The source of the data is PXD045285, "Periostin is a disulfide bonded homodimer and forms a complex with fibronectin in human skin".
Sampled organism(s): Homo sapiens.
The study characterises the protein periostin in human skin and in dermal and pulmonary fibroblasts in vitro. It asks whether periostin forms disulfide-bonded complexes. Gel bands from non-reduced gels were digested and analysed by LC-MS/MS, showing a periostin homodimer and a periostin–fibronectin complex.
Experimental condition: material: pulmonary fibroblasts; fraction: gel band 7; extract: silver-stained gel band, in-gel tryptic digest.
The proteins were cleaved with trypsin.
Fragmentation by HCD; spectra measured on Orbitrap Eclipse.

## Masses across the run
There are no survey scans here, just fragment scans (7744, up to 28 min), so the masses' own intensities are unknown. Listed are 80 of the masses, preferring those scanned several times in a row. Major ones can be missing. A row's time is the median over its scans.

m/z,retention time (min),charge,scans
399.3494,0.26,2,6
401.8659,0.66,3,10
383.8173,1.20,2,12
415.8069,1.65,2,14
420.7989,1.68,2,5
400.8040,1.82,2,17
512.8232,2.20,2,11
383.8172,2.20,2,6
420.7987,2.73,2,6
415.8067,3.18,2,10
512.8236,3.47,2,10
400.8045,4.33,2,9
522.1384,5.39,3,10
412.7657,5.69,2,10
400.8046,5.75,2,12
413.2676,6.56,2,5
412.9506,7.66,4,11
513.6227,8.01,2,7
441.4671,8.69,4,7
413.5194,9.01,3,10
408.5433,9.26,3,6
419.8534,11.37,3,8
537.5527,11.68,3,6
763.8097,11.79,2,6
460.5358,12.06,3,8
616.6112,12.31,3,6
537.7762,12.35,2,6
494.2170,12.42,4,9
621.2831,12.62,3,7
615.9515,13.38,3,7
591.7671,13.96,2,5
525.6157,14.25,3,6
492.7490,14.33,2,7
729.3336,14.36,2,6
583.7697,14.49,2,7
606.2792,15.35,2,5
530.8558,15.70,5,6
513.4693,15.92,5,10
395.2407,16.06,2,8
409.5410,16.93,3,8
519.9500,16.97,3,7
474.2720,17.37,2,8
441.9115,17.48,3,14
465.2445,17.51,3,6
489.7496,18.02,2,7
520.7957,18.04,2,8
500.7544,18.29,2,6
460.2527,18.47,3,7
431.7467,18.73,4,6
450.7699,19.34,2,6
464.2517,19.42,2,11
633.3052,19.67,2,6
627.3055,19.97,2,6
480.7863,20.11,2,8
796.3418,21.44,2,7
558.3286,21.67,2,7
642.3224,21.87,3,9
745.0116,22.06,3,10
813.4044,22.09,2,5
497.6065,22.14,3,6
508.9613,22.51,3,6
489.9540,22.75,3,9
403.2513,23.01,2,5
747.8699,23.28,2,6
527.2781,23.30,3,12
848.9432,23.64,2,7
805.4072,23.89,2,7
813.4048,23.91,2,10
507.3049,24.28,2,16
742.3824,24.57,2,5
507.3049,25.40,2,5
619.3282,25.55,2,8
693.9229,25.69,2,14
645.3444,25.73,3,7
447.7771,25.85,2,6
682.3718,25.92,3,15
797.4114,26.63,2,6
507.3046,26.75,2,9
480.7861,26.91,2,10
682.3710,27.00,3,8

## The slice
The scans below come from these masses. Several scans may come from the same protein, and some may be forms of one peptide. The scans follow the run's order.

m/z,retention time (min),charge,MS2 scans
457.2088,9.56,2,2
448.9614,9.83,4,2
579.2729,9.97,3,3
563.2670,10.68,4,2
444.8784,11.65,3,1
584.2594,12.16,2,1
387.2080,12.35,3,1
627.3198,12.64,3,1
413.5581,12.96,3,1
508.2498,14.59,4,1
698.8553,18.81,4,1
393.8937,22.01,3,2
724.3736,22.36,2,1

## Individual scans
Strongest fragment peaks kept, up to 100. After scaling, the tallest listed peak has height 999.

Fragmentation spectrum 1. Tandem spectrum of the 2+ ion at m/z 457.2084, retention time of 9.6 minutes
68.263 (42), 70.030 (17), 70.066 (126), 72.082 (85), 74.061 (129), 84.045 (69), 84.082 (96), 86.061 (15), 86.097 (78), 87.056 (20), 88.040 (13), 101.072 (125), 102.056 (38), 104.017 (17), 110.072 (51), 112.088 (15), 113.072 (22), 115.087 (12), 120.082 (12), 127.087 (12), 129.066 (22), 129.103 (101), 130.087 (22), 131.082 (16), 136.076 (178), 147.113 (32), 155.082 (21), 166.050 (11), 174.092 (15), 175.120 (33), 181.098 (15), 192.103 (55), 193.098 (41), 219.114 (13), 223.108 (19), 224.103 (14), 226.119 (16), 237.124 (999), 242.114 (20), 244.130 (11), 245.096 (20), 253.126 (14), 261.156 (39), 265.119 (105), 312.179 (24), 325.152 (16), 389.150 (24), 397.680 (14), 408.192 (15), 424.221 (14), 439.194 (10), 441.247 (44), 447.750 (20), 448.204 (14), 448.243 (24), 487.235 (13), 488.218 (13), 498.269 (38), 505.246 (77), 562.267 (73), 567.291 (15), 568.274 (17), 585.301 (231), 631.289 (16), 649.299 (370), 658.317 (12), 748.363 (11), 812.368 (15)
Matched peaks:
- 237.124: a2+
- 649.299: y6+
- 585.301: y6-CH4SO+
- 136.076: Y immonium
- 74.061: a1+
- 70.066: P immonium
- 265.119: b2+
- 129.103: y1-H2O+
- 84.082: K-NH3 immonium
- 505.246: y4+
- 562.267: y5+
- 441.247: y4-CH4SO+
- 261.156: y2+
- 498.269: y5-CH4SO+
- 147.113: y1+
- 389.150: int SGPM[Oxidation]
- 130.087: y1-NH3+
- 155.082: int GP
- 245.096: int PM[Oxidation]
- 87.056: N immonium
- 242.114: int SGP
- 325.152: y6++
- 631.289: y6-H2O+
- 812.368: y7+
- 408.192: y3+
- 397.680: y7-H2O++
- 448.204: p-H2O++
- 224.103: int SGP-H2O
- 253.126: y4++
- 487.235: y4-H2O+
- 488.218: b5-H2O+
- 127.087: int GP-CO
- 748.363: y7-CH4SO+
- 244.130: y2-NH3+
ID: TYSGPM[Oxidation]NK
Estimated confidence: near certain, 99%

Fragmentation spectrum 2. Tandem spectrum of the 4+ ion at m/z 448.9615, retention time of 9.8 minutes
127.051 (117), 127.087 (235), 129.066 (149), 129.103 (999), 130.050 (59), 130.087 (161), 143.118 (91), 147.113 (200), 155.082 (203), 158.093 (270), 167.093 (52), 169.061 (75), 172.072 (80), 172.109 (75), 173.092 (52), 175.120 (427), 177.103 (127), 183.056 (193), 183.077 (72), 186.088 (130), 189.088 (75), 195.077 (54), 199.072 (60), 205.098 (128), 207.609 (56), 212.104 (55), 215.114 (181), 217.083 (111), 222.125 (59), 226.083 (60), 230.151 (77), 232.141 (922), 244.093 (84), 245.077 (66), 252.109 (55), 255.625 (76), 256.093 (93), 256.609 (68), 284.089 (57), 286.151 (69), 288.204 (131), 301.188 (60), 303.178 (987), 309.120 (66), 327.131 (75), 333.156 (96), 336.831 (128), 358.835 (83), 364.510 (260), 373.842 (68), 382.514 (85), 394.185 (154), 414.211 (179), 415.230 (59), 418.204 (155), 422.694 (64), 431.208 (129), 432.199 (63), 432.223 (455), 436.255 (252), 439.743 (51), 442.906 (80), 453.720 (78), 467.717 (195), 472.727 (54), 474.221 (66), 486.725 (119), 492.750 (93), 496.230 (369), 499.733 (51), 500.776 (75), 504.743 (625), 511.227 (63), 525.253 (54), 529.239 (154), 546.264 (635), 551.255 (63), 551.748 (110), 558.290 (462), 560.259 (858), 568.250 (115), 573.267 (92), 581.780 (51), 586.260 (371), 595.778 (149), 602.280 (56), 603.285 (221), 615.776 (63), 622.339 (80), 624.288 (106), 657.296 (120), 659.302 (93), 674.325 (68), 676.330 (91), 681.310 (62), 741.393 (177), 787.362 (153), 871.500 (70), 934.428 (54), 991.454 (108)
Matched peaks:
- 303.178: y3+
- 232.141: y2+
- 560.259: b11++
- 546.264: y5+
- 432.223: y4+
- 175.120: y1+
- 586.260: y6-NH3+
- 496.230: b10++
- 158.093: y1-NH3+
- 603.285: y6+
- 467.717: b9++
- 215.114: y2-NH3+
- 414.211: y4-H2O+
- 394.185: int QGAH
- 529.239: y5-NH3+
- 595.778: b12++
- 129.066: int GA
- 186.088: int GQ
- 205.098: b2+
- 177.103: a2+
- 657.296: y7-NH3+
- 551.748: b11-NH3++
- 991.454: b10+
- 624.288: b13++
- 333.156: b3+
- 244.093: int NE
- 172.072: int GN
- 286.151: y3-NH3+
- 373.842: b11+++
- 674.325: y7+
- 474.221: int AHH[Carbamidomethyl]A
- 432.199: b8++
- 615.776: b13-NH3++
- 551.255: b11-H2O++
- 681.310: b14++
- 226.083: int NE-H2O
- 207.609: y4-H2O++
- 934.428: b9+
ID: FGQGAHH[Carbamidomethyl]AAGQAGNEAGR
Estimated confidence: long shot, 35%
Not ruled out: FGQGAH[Carbamidomethyl]HAAGQAGNEAGR (long shot, 35%); something unlisted (long shot, 30%)
These differ only in where the modification sits.

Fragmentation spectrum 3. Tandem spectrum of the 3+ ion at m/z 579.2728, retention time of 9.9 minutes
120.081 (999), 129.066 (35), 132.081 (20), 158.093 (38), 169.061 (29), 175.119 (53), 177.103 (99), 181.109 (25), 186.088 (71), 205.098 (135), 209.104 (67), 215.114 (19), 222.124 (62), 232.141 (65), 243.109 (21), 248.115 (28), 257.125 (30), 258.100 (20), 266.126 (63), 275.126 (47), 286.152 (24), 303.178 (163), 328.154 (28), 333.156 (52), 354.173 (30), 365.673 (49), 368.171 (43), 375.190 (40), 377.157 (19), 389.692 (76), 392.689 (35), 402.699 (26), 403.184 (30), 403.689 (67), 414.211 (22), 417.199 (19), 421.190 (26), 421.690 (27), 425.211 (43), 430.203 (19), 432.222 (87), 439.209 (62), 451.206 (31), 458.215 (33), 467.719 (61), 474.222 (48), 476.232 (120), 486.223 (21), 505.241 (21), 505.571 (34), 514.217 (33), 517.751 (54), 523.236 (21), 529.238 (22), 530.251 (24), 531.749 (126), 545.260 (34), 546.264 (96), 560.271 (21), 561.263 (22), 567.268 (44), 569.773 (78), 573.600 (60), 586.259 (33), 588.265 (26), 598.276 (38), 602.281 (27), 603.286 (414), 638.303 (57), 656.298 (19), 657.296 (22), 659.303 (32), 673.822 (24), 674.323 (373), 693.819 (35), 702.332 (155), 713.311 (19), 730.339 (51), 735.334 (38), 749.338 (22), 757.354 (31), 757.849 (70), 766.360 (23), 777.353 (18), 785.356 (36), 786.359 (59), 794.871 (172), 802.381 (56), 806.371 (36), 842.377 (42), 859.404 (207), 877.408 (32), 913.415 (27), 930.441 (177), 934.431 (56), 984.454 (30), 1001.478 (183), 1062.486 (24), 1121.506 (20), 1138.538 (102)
Matched peaks:
- 120.081: F immonium
- 603.286: y6+
- 674.323: y7+
- 859.404: y9+
- 1001.478: y11+
- 930.441: y10+
- 794.871: y17++
- 303.178: y3+
- 702.332: y15++
- 205.098: b2+
- 531.749: b11++
- 1138.538: y12+
- 177.103: a2+
- 546.264: y5+
- 432.222: y4+
- 569.773: y12++
- 186.088: int GQ
- 757.849: y16-NH3++
- 209.104: int AH
- 403.689: b8++
- 232.141: y2+
- 266.126: int GAH
- 439.209: b9++
- 467.719: b10++
- 573.600: p-NH3+++
- 786.359: y17-NH3++
- 638.303: y13++
- 934.431: b10+
- 802.381: y8+
- 175.119: y1+
- 333.156: b3+
- 275.126: int HH
- 567.268: b12++
- 368.171: b7++
- 842.377: y9-NH3+
- 735.334: b7+
- 598.276: b6+
- 158.093: y1-NH3+
- 806.371: b8+
- 785.356: y8-NH3+
- 392.689: y8-H2O++
- 693.819: y15-NH3++
- 129.066: int GA
- 586.259: y6-NH3+
- 877.408: b9+
- 757.354: y16-H2O++
- 984.454: y11-NH3+
- 403.184: int GAHH
- 257.125: int QGA
- 913.415: y10-NH3+
- 421.690: y9-NH3++
- 181.109: int AH-CO
- 530.251: y17+++
- 673.822: y14++
- 286.152: y3-NH3+
- 1062.486: b11+
- 766.360: y16++
- 414.211: y4-H2O+
- 529.238: y5-NH3+
- 657.296: y7-NH3+
- 561.263: y12-NH3++
- 243.109: int GQG
- 523.236: b11-NH3++
- 1121.506: y12-NH3+
- 417.199: int AHHA
- 430.203: y9++
- 215.114: y2-NH3+
ID: FGQGAHHAAGQAGNEAGR
Estimated confidence: near certain, 99%

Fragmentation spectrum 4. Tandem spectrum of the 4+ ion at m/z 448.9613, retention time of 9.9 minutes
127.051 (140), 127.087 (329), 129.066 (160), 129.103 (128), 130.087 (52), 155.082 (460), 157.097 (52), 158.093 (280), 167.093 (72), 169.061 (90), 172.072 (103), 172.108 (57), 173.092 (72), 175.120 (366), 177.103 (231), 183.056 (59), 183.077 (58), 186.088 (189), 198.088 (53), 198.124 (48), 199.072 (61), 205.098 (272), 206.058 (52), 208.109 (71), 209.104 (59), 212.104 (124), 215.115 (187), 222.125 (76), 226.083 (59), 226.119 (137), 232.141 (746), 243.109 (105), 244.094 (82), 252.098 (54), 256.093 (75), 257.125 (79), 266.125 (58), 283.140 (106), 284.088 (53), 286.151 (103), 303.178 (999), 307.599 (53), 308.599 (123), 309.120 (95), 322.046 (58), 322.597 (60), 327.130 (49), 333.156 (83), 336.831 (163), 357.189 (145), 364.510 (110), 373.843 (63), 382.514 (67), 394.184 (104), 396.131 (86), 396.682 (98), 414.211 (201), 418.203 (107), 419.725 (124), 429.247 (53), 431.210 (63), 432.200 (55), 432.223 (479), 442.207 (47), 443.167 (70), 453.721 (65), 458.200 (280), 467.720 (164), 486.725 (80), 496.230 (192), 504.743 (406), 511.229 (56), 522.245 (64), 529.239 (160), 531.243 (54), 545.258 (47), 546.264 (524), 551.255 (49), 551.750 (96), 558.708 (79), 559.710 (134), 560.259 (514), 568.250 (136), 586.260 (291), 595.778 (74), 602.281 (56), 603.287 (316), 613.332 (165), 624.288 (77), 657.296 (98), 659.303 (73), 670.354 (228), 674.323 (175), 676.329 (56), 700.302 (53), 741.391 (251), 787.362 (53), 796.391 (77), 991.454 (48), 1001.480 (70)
Matched peaks:
- 303.178: y3+
- 232.141: y2+
- 546.264: y5+
- 560.259: b11++
- 432.223: y4+
- 175.120: y1+
- 603.287: y6+
- 586.260: y6-NH3+
- 158.093: y1-NH3+
- 205.098: b2+
- 177.103: a2+
- 414.211: y4-H2O+
- 496.230: b10++
- 186.088: int GQ
- 215.115: y2-NH3+
- 674.323: y7+
- 467.720: b9++
- 129.066: int GA
- 529.239: y5-NH3+
- 243.109: int GQG
- 394.184: int QGAH
- 286.151: y3-NH3+
- 172.072: int GN
- 396.682: b7++
- 657.296: y7-NH3+
- 551.750: b11-NH3++
- 333.156: b3+
- 244.094: int NE
- 257.125: int QGA
- 624.288: b13++
- 595.778: b12++
- 1001.480: y11+
- 373.843: b11+++
- 209.104: int AH
- 226.083: int NE-H2O
- 266.125: int H[Carbamidomethyl]A
- 432.200: b8++
- 551.255: b11-H2O++
- 991.454: b10+
ID: FGQGAHH[Carbamidomethyl]AAGQAGNEAGR
Estimated confidence: long shot, 35%
Not ruled out: FGQGAH[Carbamidomethyl]HAAGQAGNEAGR (long shot, 35%); something unlisted (long shot, 30%)
These differ only in where the modification sits.

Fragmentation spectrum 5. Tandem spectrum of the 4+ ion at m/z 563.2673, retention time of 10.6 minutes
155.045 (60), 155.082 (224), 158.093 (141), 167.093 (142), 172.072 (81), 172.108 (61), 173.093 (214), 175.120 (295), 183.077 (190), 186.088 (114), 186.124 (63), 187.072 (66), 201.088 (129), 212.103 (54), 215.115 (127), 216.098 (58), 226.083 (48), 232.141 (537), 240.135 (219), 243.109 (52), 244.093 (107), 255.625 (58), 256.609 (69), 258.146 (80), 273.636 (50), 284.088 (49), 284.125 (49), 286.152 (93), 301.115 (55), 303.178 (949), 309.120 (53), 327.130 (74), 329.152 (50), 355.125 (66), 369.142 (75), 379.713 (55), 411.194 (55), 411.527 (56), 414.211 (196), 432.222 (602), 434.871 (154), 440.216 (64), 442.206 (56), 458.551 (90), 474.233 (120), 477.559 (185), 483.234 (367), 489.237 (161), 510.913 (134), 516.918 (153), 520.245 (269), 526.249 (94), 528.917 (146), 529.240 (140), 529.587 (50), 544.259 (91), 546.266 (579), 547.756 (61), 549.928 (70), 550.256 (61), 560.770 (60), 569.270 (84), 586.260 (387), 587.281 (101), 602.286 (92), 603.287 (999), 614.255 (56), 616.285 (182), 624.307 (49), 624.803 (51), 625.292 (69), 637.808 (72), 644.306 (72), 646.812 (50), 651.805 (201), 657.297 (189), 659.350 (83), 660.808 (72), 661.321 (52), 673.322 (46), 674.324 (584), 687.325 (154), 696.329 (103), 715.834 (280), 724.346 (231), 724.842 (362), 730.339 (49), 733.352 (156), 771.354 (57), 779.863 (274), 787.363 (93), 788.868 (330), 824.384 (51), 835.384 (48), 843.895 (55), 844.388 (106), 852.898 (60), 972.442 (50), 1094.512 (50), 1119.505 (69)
Matched peaks:
- 603.287: y6+
- 303.178: y3+
- 432.222: y4+
- 674.324: y7+
- 546.266: y5+
- 232.141: y2+
- 586.260: y6-NH3+
- 724.842: b14++
- 788.868: b15++
- 175.120: y1+
- 715.834: b14-H2O++
- 779.863: b15-H2O++
- 240.135: int EK-H2O
- 173.093: a2+
- 651.805: b12-H2O++
- 414.211: y4-H2O+
- 183.077: b2-H2O+
- 657.297: y7-NH3+
- 616.285: b11-H2O++
- 687.325: b13-H2O++
- 158.093: y1-NH3+
- 529.240: y5-NH3+
- 201.088: b2+
- 215.115: y2-NH3+
- 186.088: int GQ
- 244.093: int NE
- 844.388: b17-NH3++
- 696.329: b13++
- 587.281: b5-H2O+
- 526.249: b15+++
- 286.152: y3-NH3+
- 172.072: int GN
- 258.146: int EK
- 644.306: b6-H2O+
- 660.808: b12++
- 549.928: b16+++
- 625.292: b11++
- 440.216: b4-H2O+
- 547.756: b10-H2O++
- 852.898: b17++
- 560.770: y12-H2O++
- 216.098: int NE-CO
- 301.115: int GNE
- 843.895: b17-H2O++
- 243.109: int GQG
- 824.384: b16++
- 329.152: y7-NH3++
- 1094.512: b10-H2O+
- 273.636: y5++
- 226.083: int NE-H2O
ID: EAEKFGQGAH[Carbamidomethyl]HAAGQAGNEAGR
Estimated confidence: toss-up, 45%
Not ruled out: EAEKFGQGAHH[Carbamidomethyl]AAGQAGNEAGR (long shot, 25%); something unlisted (long shot, 30%)
These differ only in where the modification sits.

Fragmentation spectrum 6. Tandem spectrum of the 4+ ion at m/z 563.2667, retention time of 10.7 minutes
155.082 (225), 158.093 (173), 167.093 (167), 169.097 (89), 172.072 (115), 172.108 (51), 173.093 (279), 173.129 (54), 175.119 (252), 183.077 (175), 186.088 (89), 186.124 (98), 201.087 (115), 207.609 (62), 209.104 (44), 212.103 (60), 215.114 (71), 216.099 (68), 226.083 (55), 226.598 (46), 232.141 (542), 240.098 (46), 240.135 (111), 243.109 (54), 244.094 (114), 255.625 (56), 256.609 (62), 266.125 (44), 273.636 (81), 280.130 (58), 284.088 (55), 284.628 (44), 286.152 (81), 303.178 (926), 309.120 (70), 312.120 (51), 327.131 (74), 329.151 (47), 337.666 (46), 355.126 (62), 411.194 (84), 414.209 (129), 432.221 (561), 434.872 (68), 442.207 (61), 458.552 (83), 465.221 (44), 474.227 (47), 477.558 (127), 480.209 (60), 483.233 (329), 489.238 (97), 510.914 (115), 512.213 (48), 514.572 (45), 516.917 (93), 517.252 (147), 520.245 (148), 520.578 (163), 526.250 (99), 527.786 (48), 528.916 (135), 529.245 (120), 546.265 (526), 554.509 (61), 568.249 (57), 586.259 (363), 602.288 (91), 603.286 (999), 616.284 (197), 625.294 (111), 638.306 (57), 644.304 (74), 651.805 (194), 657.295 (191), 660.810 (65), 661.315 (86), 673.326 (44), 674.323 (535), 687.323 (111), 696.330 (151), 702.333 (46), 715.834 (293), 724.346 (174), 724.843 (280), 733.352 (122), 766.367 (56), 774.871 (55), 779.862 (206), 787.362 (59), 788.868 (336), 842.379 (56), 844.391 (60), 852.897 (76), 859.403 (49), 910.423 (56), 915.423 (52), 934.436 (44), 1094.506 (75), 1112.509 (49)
Compared with scan 3, the neutral mass is about 514.24 Da heavier. The peaks in common include that scan's y4+, y5+, y6+, y7+, y9+, y13++, y15++ and y16++. Shifted by that mass, divided by the ion's charge: scan 3's b6+ to 1112.509 (b10+ here), b7++ to 625.294 (b11++ here), b8++ to 660.810 (b12++ here), b9++ to 696.330 (b13++ here), b10++ to 724.843 (b14++ here).
Matched peaks:
- 603.286: y6+
- 303.178: y3+
- 432.221: y4+
- 232.141: y2+
- 674.323: y7+
- 546.265: y5+
- 586.259: y6-NH3+
- 788.868: b15++
- 715.834: b14-H2O++
- 724.843: b14++
- 173.093: a2+
- 175.119: y1+
- 779.862: b15-H2O++
- 616.284: b11-H2O++
- 651.805: b12-H2O++
- 657.295: y7-NH3+
- 183.077: b2-H2O+
- 158.093: y1-NH3+
- 696.330: b13++
- 414.209: y4-H2O+
- 172.072: int GN
- 201.087: b2+
- 244.094: int NE
- 625.294: b11++
- 687.323: b13-H2O++
- 526.250: b15+++
- 186.088: int GQ
- 661.315: b12++ isotope
- 273.636: y5++
- 286.152: y3-NH3+
- 852.897: b17++
- 1094.506: b10-H2O+
- 644.304: b5-H2O+
- 215.114: y2-NH3+
- 216.099: int NE-CO
- 660.810: b12++
- 207.609: y4-H2O++
- 844.391: b17-NH3++
- 638.306: y13++
- 766.367: y16++
- 842.379: y9-NH3+
- 226.083: int NE-H2O
- 243.109: int GQG
- 312.120: b3-H2O+
- 859.403: y9+
- 1112.509: b10+
- 329.151: y7-NH3++
- 702.333: y15++
- 337.666: y7++
- 266.125: int GAH
- 209.104: int AH
ID: EAEK[Carbamidomethyl]FGQGAHHAAGQAGNEAGR
Estimated confidence: toss-up, 50%
Not ruled out: EAEKFGQGAH[Carbamidomethyl]HAAGQAGNEAGR (long shot, 15%); something unlisted (long shot, 35%)
These differ only in where the modification sits.

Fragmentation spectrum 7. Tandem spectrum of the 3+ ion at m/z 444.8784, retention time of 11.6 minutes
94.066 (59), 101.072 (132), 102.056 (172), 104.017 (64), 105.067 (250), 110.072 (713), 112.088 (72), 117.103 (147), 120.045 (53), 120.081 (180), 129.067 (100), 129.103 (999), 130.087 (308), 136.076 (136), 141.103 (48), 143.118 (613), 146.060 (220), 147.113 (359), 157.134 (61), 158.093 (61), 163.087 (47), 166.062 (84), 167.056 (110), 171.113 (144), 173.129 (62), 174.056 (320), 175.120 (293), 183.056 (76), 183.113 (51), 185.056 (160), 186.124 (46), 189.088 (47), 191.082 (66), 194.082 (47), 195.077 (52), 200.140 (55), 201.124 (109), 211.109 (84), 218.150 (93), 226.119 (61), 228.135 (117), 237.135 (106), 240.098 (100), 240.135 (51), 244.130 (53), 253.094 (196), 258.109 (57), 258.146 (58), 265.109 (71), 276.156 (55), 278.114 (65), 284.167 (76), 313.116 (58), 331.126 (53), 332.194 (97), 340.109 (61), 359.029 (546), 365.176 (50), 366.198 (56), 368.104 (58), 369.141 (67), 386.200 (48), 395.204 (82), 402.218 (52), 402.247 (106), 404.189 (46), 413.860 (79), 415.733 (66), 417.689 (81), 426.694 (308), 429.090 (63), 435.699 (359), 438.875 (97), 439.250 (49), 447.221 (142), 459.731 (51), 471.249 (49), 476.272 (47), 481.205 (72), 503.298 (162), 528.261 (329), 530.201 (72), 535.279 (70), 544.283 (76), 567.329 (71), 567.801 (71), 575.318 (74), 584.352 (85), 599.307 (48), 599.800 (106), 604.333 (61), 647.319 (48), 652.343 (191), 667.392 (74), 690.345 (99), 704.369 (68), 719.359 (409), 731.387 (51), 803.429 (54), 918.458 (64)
Matched peaks:
- 129.103: y1-H2O+
- 110.072: H immonium
- 147.113: y1+
- 528.261: y9++
- 130.087: y1-NH3+
- 447.221: y4+
- 201.124: y2-NH3+
- 690.345: y6+
- 332.194: y3+
- 438.875: p-H2O+++
- 218.150: y2+
- 575.318: y5+
- 481.205: int HDID
- 530.201: b4+
- 278.114: b2+
- 918.458: y8+
- 200.140: y2-H2O+
- 803.429: y7+
- 402.218: y7++
- 459.731: y8++
ID: SW[Trp->Kynurenin]HDIDKDNAK
Estimated confidence: very likely, 85%
Not ruled out: something unlisted (long shot, 15%)

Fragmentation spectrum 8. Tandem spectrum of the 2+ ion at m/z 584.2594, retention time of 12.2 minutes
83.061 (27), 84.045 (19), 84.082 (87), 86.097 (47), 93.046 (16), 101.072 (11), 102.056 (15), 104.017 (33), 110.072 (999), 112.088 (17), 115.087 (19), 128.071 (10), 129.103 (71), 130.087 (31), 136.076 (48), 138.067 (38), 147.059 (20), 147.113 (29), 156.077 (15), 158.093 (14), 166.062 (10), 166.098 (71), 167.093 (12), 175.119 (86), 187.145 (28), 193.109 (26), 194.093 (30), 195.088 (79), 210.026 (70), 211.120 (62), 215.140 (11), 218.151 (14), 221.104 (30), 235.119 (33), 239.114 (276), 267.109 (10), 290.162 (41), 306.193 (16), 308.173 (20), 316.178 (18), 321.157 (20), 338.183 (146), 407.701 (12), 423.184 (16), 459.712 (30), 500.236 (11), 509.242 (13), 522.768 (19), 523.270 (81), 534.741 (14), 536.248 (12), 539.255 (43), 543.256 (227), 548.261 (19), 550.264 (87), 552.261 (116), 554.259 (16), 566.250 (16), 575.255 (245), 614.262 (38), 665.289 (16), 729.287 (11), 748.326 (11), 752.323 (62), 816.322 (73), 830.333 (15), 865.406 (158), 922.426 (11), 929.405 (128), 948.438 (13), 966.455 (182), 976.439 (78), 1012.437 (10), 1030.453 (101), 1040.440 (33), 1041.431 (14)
Matched peaks:
- 110.072: H immonium
- 239.114: b2+
- 575.255: p-H2O++
- 966.455: y8-CH4SO+
- 865.406: y7-CH4SO+
- 338.183: y2+
- 929.405: y7+
- 552.261: p-CH4SO++
- 1030.453: y8+
- 550.264: y4-CH4SO+
- 175.119: y1+
- 816.322: y6+
- 752.323: y6-CH4SO+
- 211.120: a2+
- 136.076: Y immonium
- 86.097: L/I immonium
- 614.262: y4+
- 221.104: b2-H2O+
- 187.145: int TL-CO
- 321.157: y2-NH3+
- 84.045: E-H2O immonium
- 112.088: R-NH3 immonium
- 554.259: b5+
- 665.289: y5-CH4SO+
- 830.333: b7+
- 102.056: E immonium
- 158.093: y1-NH3+
- 536.248: b5-H2O+
- 729.287: y5+
- 215.140: int TL
- 1012.437: y8-H2O+
ID: HTLSDM[Oxidation]EYR
Estimated confidence: near certain, 99%

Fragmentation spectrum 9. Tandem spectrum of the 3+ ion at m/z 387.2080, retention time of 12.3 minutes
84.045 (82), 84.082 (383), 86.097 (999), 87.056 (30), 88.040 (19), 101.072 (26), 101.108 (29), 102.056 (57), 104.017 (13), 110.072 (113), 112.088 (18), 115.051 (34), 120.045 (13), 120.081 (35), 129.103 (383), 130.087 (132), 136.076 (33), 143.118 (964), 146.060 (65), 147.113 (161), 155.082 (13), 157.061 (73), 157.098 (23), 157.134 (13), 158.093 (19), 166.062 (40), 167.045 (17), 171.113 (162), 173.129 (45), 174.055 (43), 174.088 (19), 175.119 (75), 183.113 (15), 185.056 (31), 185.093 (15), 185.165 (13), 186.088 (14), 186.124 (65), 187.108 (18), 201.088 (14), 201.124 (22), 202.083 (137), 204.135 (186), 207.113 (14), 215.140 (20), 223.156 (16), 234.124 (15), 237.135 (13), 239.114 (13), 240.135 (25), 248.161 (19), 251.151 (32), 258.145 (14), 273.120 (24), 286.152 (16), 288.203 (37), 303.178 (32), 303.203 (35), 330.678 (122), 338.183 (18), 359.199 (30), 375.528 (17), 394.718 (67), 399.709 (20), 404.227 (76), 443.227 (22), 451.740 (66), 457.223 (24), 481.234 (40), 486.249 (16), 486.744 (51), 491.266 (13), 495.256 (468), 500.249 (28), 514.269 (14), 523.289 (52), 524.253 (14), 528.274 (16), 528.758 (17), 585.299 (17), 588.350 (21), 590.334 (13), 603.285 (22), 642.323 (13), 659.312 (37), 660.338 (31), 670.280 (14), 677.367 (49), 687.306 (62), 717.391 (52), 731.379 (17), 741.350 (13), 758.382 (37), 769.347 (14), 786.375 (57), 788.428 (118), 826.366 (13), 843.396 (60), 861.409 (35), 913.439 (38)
Matched peaks:
- 86.097: L/I immonium
- 143.118: a2+
- 495.256: y9++
- 84.082: K-NH3 immonium
- 129.103: y1-H2O+
- 204.135: y2+
- 171.113: b2+
- 147.113: y1+
- 202.083: int SN
- 130.087: y1-NH3+
- 788.428: y7+
- 84.045: E-H2O immonium
- 394.718: y7++
- 451.740: y8++
- 186.124: y2-H2O+
- 102.056: E immonium
- 717.391: y6+
- 486.744: y9-NH3++
- 173.129: int LS-CO
- 303.203: y3+
- 359.199: y6++
- 87.056: N immonium
- 101.108: K immonium
- 240.135: b3-H2O+
- 273.120: int SNA
- 157.098: int VG
- 443.227: b5+
- 201.124: int LS
- 588.350: y5+
- 158.093: int NA-CO
- 174.088: int SN-CO
- 187.108: y2-NH3+
- 112.088: R-NH3 immonium
- 486.249: y9-H2O++
- 286.152: int ER
- 183.113: int LS-H2O
- 186.088: int NA
- 201.088: int AE
- 258.145: b3+
ID: GLSNAEREVGK
Estimated confidence: near certain, 99%

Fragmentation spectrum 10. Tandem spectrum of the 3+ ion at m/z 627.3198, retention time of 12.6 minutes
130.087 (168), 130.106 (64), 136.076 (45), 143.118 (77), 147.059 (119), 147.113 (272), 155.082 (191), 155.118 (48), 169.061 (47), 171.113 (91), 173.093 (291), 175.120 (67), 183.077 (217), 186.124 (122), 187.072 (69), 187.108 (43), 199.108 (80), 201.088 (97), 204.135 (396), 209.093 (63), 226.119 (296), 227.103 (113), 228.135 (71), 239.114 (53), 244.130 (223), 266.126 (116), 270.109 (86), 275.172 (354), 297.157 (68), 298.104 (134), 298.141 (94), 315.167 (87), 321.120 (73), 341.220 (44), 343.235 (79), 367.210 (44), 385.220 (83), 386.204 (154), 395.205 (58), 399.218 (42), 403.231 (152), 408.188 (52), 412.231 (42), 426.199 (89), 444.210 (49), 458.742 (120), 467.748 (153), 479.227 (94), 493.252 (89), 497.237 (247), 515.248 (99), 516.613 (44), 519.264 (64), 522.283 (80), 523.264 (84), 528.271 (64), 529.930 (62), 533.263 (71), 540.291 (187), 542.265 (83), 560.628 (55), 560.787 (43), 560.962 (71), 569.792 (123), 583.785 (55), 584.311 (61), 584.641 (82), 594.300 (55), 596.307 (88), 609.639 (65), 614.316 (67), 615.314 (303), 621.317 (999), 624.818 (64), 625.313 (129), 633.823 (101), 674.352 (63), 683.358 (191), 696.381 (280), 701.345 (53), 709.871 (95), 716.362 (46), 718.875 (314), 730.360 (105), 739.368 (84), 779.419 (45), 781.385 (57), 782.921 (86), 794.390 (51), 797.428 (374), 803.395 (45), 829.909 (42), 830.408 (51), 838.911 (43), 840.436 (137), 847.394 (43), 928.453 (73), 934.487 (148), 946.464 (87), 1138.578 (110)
Matched peaks:
- 621.317: p-H2O+++
- 204.135: y2+
- 797.428: y8+
- 275.172: y3+
- 718.875: y14++
- 173.093: a2+
- 696.381: y7+
- 147.113: y1+
- 497.237: b5-H2O+
- 244.130: int DK
- 183.077: b2-H2O+
- 683.358: y13++
- 540.291: y5+
- 130.087: y1-NH3+
- 386.204: y4-NH3+
- 467.748: y9++
- 403.231: y4+
- 934.487: y9+
- 840.436: y16++
- 298.104: b3-H2O+
- 625.313: y12-NH3++
- 569.792: y11++
- 186.124: y2-H2O+
- 458.742: y9-H2O++
- 266.126: int HQ
- 1138.578: y11+
- 730.360: b14-H2O++
- 633.823: y12++
- 515.248: b5+
- 201.088: b2+
- 709.871: y14-H2O++
- 171.113: int AV
- 426.199: b4-H2O+
- 596.307: b6-H2O+
- 946.464: b9+
- 315.167: int ADK
- 782.921: y15++
- 523.264: y5-NH3+
- 739.368: b14++
- 542.265: b10++
- 385.220: y4-H2O+
- 522.283: y15+++
- 143.118: int AV-CO
- 928.453: b9-H2O+
- 560.962: y16+++ isotope
- 228.135: int VQ
- 533.263: b10-H2O++
- 187.072: int AD
- 614.316: b6+
- 624.818: y12-H2O++
- 674.352: y13-H2O++
- 395.205: int HTGV
- 781.385: b8-H2O+
- 560.628: y16+++
- 583.785: b11-H2O++
- 239.114: int HT
- 794.390: b15-H2O++
- 830.408: b16-H2O++ isotope
- 444.210: b4+
- 779.419: y8-H2O+
- 803.395: b15++
- 560.787: y11-H2O++
- 838.911: b16++
- 187.108: y2-NH3+
- 829.909: b16-H2O++
- 399.218: y8++
ID: EADKAVQGFHTGVHQAGK
Estimated confidence: near certain, 99%

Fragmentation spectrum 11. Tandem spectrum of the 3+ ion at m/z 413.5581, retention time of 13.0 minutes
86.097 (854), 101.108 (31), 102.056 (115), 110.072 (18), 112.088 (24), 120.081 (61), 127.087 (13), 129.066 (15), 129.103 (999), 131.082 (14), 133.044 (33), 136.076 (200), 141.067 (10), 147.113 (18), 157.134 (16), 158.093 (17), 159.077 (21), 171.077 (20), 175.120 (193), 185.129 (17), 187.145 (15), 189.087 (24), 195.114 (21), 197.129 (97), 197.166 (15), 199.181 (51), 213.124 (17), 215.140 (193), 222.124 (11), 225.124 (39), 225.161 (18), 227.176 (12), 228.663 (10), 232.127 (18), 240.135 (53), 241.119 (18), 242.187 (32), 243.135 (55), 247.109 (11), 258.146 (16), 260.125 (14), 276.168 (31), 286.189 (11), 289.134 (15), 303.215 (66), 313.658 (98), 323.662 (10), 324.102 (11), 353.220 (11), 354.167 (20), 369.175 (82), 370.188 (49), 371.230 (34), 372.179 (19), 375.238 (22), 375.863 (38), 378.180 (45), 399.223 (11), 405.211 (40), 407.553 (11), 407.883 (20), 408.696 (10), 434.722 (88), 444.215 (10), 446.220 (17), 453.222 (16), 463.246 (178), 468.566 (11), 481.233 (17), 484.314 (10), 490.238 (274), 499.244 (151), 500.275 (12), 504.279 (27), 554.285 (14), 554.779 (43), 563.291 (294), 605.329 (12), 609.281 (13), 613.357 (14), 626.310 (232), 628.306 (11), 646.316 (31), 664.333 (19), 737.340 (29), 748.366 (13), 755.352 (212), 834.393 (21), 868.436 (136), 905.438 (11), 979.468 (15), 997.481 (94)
Matched peaks:
- 86.097: L/I immonium
- 563.291: y8++
- 490.238: y7-H2O++
- 626.310: y4+
- 755.352: y5+
- 136.076: Y immonium
- 175.120: y1+
- 215.140: int EL-CO
- 463.246: y3+
- 499.244: y7++
- 868.436: y6+
- 102.056: E immonium
- 313.658: y4++
- 997.481: y7+
- 434.722: y6++
- 369.175: y5-H2O++
- 303.215: y2+
- 243.135: int EL
- 240.135: int KE-H2O
- 378.180: y5++
- 554.779: y8-NH3++
- 225.124: int EL-H2O
- 375.863: y8+++
- 371.230: b3+
- 133.044: C(cam) immonium
- 242.187: b2+
- 101.108: K immonium
- 737.340: y5-H2O+
- 112.088: R-NH3 immonium
- 354.167: int ELE-H2O
- 407.883: p-NH3+++
- 372.179: int ELE
- 225.161: b2-NH3+
- 232.127: y3++
- 158.093: y1-NH3+
- 446.220: y3-NH3+
- 258.146: int KE
- 979.468: y7-H2O+
- 289.134: int C[Carbamidomethyl]K
- 613.357: b5+
- 554.285: y8-H2O++
- 609.281: y4-NH3+
- 500.275: int KELE
- 353.220: b3-H2O+
- 407.553: p-H2O+++
- 286.189: y2-NH3+
- 324.102: int YC[Carbamidomethyl]
- 484.314: b4+
ID: LKELEYC[Carbamidomethyl]KR
Estimated confidence: near certain, 99%

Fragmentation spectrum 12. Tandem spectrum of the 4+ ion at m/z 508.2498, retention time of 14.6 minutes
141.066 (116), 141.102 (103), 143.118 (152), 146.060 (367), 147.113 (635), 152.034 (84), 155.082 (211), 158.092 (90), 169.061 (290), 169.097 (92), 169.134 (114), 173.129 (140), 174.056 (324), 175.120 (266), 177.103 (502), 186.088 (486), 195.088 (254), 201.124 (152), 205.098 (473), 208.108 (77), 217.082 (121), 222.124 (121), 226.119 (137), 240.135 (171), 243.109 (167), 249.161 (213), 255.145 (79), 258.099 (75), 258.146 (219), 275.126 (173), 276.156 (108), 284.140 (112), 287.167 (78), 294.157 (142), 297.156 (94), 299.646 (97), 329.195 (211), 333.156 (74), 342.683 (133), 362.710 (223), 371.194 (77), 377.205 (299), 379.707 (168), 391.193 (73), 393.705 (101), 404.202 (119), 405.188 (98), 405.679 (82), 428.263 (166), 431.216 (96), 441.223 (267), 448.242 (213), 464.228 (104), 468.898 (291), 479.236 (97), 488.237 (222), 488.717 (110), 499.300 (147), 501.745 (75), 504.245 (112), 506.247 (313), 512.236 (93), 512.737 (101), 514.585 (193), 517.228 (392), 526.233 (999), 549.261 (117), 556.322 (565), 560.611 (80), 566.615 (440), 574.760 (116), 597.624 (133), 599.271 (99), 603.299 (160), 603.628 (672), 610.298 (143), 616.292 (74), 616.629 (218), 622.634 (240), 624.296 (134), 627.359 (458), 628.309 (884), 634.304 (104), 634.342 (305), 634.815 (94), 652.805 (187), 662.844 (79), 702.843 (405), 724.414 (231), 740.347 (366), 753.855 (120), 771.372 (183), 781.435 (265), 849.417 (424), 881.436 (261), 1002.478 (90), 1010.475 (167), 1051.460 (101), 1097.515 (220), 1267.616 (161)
Matched peaks:
- 628.309: y17+++
- 147.113: y1+
- 177.103: a2+
- 205.098: b2+
- 566.615: y15+++
- 849.417: y15++
- 702.843: y12++
- 506.247: y4+
- 634.342: y5+
- 377.205: y3+
- 468.898: y12+++
- 441.223: y7++
- 881.436: y7+
- 488.237: y4-H2O+
- 1097.515: y9+
- 258.146: y2-H2O+
- 514.585: y13+++
- 771.372: y13++
- 1010.475: y8+
- 243.109: int GQG
- 1267.616: y11+
- 294.157: int GVH
- 404.202: y10+++
- 549.261: y9++
- 276.156: y2+
- 431.216: int GVHH
- 501.745: b10-H2O++
- 333.156: b3+
ID: FGQGVHHGLSEGW[Trp->Kynurenin]KETEK
Estimated confidence: very likely, 90%

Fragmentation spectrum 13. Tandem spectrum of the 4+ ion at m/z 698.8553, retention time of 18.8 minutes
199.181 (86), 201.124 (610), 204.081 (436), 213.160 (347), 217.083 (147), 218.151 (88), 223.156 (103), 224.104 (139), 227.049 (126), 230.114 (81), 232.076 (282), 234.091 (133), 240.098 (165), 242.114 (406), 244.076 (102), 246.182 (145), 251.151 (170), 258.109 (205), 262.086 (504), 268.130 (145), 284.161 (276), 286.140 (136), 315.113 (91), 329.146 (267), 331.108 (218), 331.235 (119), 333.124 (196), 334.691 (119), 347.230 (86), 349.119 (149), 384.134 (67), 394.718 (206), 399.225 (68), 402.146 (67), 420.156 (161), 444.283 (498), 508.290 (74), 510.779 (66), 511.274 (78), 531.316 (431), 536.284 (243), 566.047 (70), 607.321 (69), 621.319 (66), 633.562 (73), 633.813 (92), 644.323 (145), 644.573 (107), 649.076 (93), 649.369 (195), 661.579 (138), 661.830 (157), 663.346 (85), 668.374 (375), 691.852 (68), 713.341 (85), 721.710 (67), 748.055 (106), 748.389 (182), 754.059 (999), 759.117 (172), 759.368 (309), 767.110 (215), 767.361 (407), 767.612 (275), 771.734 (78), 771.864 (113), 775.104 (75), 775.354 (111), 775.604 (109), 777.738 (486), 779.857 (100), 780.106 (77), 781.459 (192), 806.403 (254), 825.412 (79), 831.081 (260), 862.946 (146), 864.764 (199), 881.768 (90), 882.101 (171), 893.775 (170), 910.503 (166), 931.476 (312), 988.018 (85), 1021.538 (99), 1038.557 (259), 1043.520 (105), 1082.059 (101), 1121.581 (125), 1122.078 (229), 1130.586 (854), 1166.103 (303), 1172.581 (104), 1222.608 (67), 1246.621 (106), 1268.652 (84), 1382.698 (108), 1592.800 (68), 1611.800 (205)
Matched peaks:
- 754.059: y20+++
- 1130.586: y20++
- 201.124: b2+
- 262.086: int TC[Carbamidomethyl]
- 444.283: y4+
- 777.738: y21+++
- 204.081: int C[Carbamidomethyl]A-CO
- 531.316: y5+
- 668.374: y6+
- 931.476: y16++
- 1166.103: y21++
- 232.076: int C[Carbamidomethyl]A
- 284.161: b3-H2O+
- 831.081: y22+++
- 1038.557: y9+
- 806.403: y14++
- 536.284: int PSTLH
- 1122.078: y20-NH3++
- 331.108: int STC[Carbamidomethyl]-H2O
- 258.109: int EQ
- 1611.800: y14+
- 864.764: y23+++
- 333.124: int TC[Carbamidomethyl]A
- 649.369: int PSTLHI
- 781.459: y7+
- 893.775: y24+++
- 251.151: int LH
- 910.503: y8+
- 240.098: int EQ-H2O
- 420.156: int STC[Carbamidomethyl]A
- 349.119: int STC[Carbamidomethyl]
- 862.946: y15++
- 246.182: y2+
- 268.130: int PST-H2O
- 286.140: int PST
- 234.091: int TC[Carbamidomethyl]-CO
- 1121.581: y20-H2O++
- 334.691: y6++
- 1382.698: y12+
- 223.156: int LH-CO
- 244.076: int TC[Carbamidomethyl]-H2O
- 1082.059: y19++
- 1021.538: y9-NH3+
- 315.113: int TC[Carbamidomethyl]A-H2O
- 347.230: y3+
- 988.018: y17++
- 1268.652: y11+
- 230.114: int TQ
- 511.274: y9-NH3++
- 399.225: int PSTL
- 691.852: y12++
- 721.710: y19+++
- 621.319: y16+++
- 510.779: y9-H2O++
ID: ISTC[Carbamidomethyl]APSTLHITQNTEQELHSPTVK
Estimated confidence: near certain, 99%

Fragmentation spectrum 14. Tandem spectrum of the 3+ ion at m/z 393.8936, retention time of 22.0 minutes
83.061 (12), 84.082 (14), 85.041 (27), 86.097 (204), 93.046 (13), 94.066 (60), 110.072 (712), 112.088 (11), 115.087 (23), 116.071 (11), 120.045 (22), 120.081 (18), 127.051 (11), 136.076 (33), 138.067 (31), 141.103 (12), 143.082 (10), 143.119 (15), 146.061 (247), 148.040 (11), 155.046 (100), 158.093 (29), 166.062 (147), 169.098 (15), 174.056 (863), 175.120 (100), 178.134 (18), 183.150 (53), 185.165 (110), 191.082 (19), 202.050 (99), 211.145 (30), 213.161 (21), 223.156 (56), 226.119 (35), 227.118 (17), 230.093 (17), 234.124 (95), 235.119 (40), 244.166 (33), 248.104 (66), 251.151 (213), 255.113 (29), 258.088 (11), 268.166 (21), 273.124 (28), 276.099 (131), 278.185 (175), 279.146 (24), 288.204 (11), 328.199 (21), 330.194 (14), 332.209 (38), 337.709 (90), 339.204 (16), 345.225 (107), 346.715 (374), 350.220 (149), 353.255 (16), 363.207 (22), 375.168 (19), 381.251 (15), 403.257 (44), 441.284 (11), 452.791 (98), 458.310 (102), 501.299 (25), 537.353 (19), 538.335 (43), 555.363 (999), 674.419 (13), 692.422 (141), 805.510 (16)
Matched peaks:
- 555.363: y5+
- 110.072: H immonium
- 346.715: y6++
- 251.151: int IH
- 86.097: L/I immonium
- 278.185: y5++
- 350.220: int VIH
- 692.422: y6+
- 276.099: b2+
- 185.165: int VI-CO
- 345.225: y3+
- 458.310: y4+
- 175.120: y1+
- 452.791: y8++
- 248.104: a2+
- 223.156: int IH-CO
- 183.150: int PL-CO
- 403.257: y7++
- 538.335: y5-NH3+
- 235.119: int HP
- 211.145: int PL
- 158.093: y1-NH3+
- 268.166: int PLG
- 213.161: int VI
- 328.199: y3-NH3+
- 375.168: b3+
- 805.510: y7+
- 381.251: int PLGL
- 288.204: y2+
- 258.088: b2-H2O+
- 112.088: R-NH3 immonium
- 441.284: y4-NH3+
ID: GW[Dioxidation]VIHPLGLR
Estimated confidence: very likely, 90%

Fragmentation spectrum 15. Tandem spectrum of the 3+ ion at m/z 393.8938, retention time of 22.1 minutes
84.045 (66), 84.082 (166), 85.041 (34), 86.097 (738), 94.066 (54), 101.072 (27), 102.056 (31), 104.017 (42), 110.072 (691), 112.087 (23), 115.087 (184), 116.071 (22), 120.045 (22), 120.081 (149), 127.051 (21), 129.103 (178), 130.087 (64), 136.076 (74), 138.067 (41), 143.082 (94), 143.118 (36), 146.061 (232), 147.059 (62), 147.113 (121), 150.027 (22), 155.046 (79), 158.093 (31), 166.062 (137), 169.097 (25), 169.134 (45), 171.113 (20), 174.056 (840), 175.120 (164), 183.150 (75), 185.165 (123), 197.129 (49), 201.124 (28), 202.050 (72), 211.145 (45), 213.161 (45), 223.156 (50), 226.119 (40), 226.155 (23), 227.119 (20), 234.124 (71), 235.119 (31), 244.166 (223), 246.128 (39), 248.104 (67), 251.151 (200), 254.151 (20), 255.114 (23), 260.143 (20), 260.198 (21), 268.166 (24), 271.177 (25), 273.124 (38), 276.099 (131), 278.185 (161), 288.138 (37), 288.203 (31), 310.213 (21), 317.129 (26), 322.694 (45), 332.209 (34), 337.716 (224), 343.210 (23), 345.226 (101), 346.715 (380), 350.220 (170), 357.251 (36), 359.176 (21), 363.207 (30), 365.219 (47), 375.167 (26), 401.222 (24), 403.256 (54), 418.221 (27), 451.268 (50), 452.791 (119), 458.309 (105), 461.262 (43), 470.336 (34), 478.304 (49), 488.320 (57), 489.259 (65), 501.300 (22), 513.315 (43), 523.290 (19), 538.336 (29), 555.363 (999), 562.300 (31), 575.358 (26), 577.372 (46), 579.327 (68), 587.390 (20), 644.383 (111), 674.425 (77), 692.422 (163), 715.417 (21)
Same precursor as scan 14 and at about the same time. Recurring here: scan 14's y3+, y4+, y5+, y5++, y6+, y6++, y7++ and y8++.
Matched peaks:
- 555.363: y5+
- 86.097: L/I immonium
- 110.072: H immonium
- 346.715: y6++
- 251.151: int IH
- 350.220: int VIH
- 175.120: y1+
- 692.422: y6+
- 278.185: y5++
- 276.099: b2+
- 185.165: int VI-CO
- 452.791: y8++
- 458.309: y4+
- 345.226: y3+
- 183.150: int PL-CO
- 248.104: a2+
- 403.256: y7++
- 223.156: int IH-CO
- 211.145: int PL
- 213.161: int VI
- 143.118: int LG-CO
- 288.203: y2+
- 158.093: y1-NH3+
- 235.119: int HP
- 538.336: y5-NH3+
- 375.167: b3+
- 271.177: y2-NH3+
- 268.166: int PLG
- 112.087: R-NH3 immonium
- 171.113: int LG
ID: GW[Dioxidation]VIHPLGLR
Estimated confidence: very likely, 90%

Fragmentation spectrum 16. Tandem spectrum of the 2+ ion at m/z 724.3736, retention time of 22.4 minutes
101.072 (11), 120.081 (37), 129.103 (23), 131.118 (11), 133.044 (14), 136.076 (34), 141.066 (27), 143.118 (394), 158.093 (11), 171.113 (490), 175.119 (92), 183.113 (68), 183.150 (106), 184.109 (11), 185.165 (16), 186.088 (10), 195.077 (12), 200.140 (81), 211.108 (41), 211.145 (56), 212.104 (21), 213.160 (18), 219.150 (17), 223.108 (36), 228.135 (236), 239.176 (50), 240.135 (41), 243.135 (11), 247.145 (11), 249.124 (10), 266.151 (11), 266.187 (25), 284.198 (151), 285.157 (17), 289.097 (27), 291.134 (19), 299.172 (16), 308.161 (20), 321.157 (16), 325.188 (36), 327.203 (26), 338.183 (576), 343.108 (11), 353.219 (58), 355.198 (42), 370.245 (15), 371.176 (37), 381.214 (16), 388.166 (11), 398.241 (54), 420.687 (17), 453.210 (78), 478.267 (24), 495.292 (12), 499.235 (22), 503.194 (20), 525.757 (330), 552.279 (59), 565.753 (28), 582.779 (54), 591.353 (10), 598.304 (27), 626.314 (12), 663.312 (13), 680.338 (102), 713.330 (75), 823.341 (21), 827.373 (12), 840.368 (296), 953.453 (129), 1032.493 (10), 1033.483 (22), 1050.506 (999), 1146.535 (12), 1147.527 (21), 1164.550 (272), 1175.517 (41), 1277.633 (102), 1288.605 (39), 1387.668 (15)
Matched peaks:
- 1050.506: y8+
- 338.183: y2+
- 171.113: b2+
- 143.118: a2+
- 525.757: y8++
- 840.368: y6+
- 1164.550: y9+
- 228.135: int LN
- 284.198: b3+
- 953.453: y7+
- 183.150: int PL-CO
- 680.338: y5+
- 1277.633: y10+
- 175.119: y1+
- 200.140: int LN-CO
- 453.210: y3+
- 713.330: int PLC[Carbamidomethyl]QVD
- 552.279: y4+
- 211.145: int PL
- 398.241: b4+
- 582.779: y9++
- 371.176: int PLC[Carbamidomethyl]
- 325.188: int LNP
- 136.076: Y immonium
- 289.097: int C[Carbamidomethyl]Q
- 598.304: int PLC[Carbamidomethyl]QV
- 327.203: int VLN
- 266.187: b3-H2O+
- 478.267: b5-NH3+
- 1033.483: y8-NH3+
- 499.235: int PLC[Carbamidomethyl]Q
- 823.341: y6-NH3+
- 1147.527: y9-NH3+
- 212.104: int NP
- 503.194: int C[Carbamidomethyl]QVD
- 213.160: int VL
- 420.687: y6++
- 185.165: int VL-CO
- 381.214: b4-NH3+
- 321.157: y2-NH3+
- 370.245: a4+
- 133.044: C(cam) immonium
- 663.312: y5-NH3+
- 495.292: b5+
- 1146.535: y9-H2O+
- 388.166: int C[Carbamidomethyl]QV
- 184.109: int NP-CO
- 101.072: Q immonium
- 158.093: y1-NH3+
- 1032.493: y8-H2O+
- 591.353: b6-NH3+
ID: AVLNPLC[Carbamidomethyl]QVDYR
Estimated confidence: near certain, 99%

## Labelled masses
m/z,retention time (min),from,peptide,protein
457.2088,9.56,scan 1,TYSGPM[Oxidation]NK,POF1B
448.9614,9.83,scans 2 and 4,FGQGAHH[Carbamidomethyl]AAGQAGNEAGR (only a guess),"SBSN, if the peptide is right"
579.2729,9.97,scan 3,FGQGAHHAAGQAGNEAGR,SBSN
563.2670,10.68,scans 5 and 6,EAEK[Carbamidomethyl]FGQGAHHAAGQAGNEAGR (uncertain),"SBSN, if the peptide is right"
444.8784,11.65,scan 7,SW[Trp->Kynurenin]HDIDKDNAK,SEC23A
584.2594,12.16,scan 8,HTLSDM[Oxidation]EYR,POF1B
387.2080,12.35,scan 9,GLSNAEREVGK,SBSN
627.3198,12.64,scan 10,EADKAVQGFHTGVHQAGK,SBSN
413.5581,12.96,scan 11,LKELEYC[Carbamidomethyl]KR,POF1B
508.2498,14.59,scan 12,FGQGVHHGLSEGW[Trp->Kynurenin]KETEK,SBSN
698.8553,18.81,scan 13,ISTC[Carbamidomethyl]APSTLHITQNTEQELHSPTVK,POF1B
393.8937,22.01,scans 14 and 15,GW[Dioxidation]VIHPLGLR,SLC4A1
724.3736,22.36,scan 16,AVLNPLC[Carbamidomethyl]QVDYR,SEC23A (or a close relative)

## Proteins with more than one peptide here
- Scans 1, 8, 11 and 13: 4 peptides of Protein POF1B (POF1B, Q8WVV4). These scans cover residues 54-61, 103-127 and 410-427 of its 589 residues.
- Scans 3, 9, 10 and 12: 4 peptides of Suprabasin (SBSN, Q6UWP8). These scans cover residues 39-49, 242-277 and 472-489 of its 590 residues. Scans 2, 4, 5 and 6 may belong here too.
- Scans 7 and 16: 2 peptides of Protein transport protein Sec23A (SEC23A, Q15436). These scans cover residues 68-79 and 312-322 of its 765 residues. 1 of the peptides could also come from a close relative.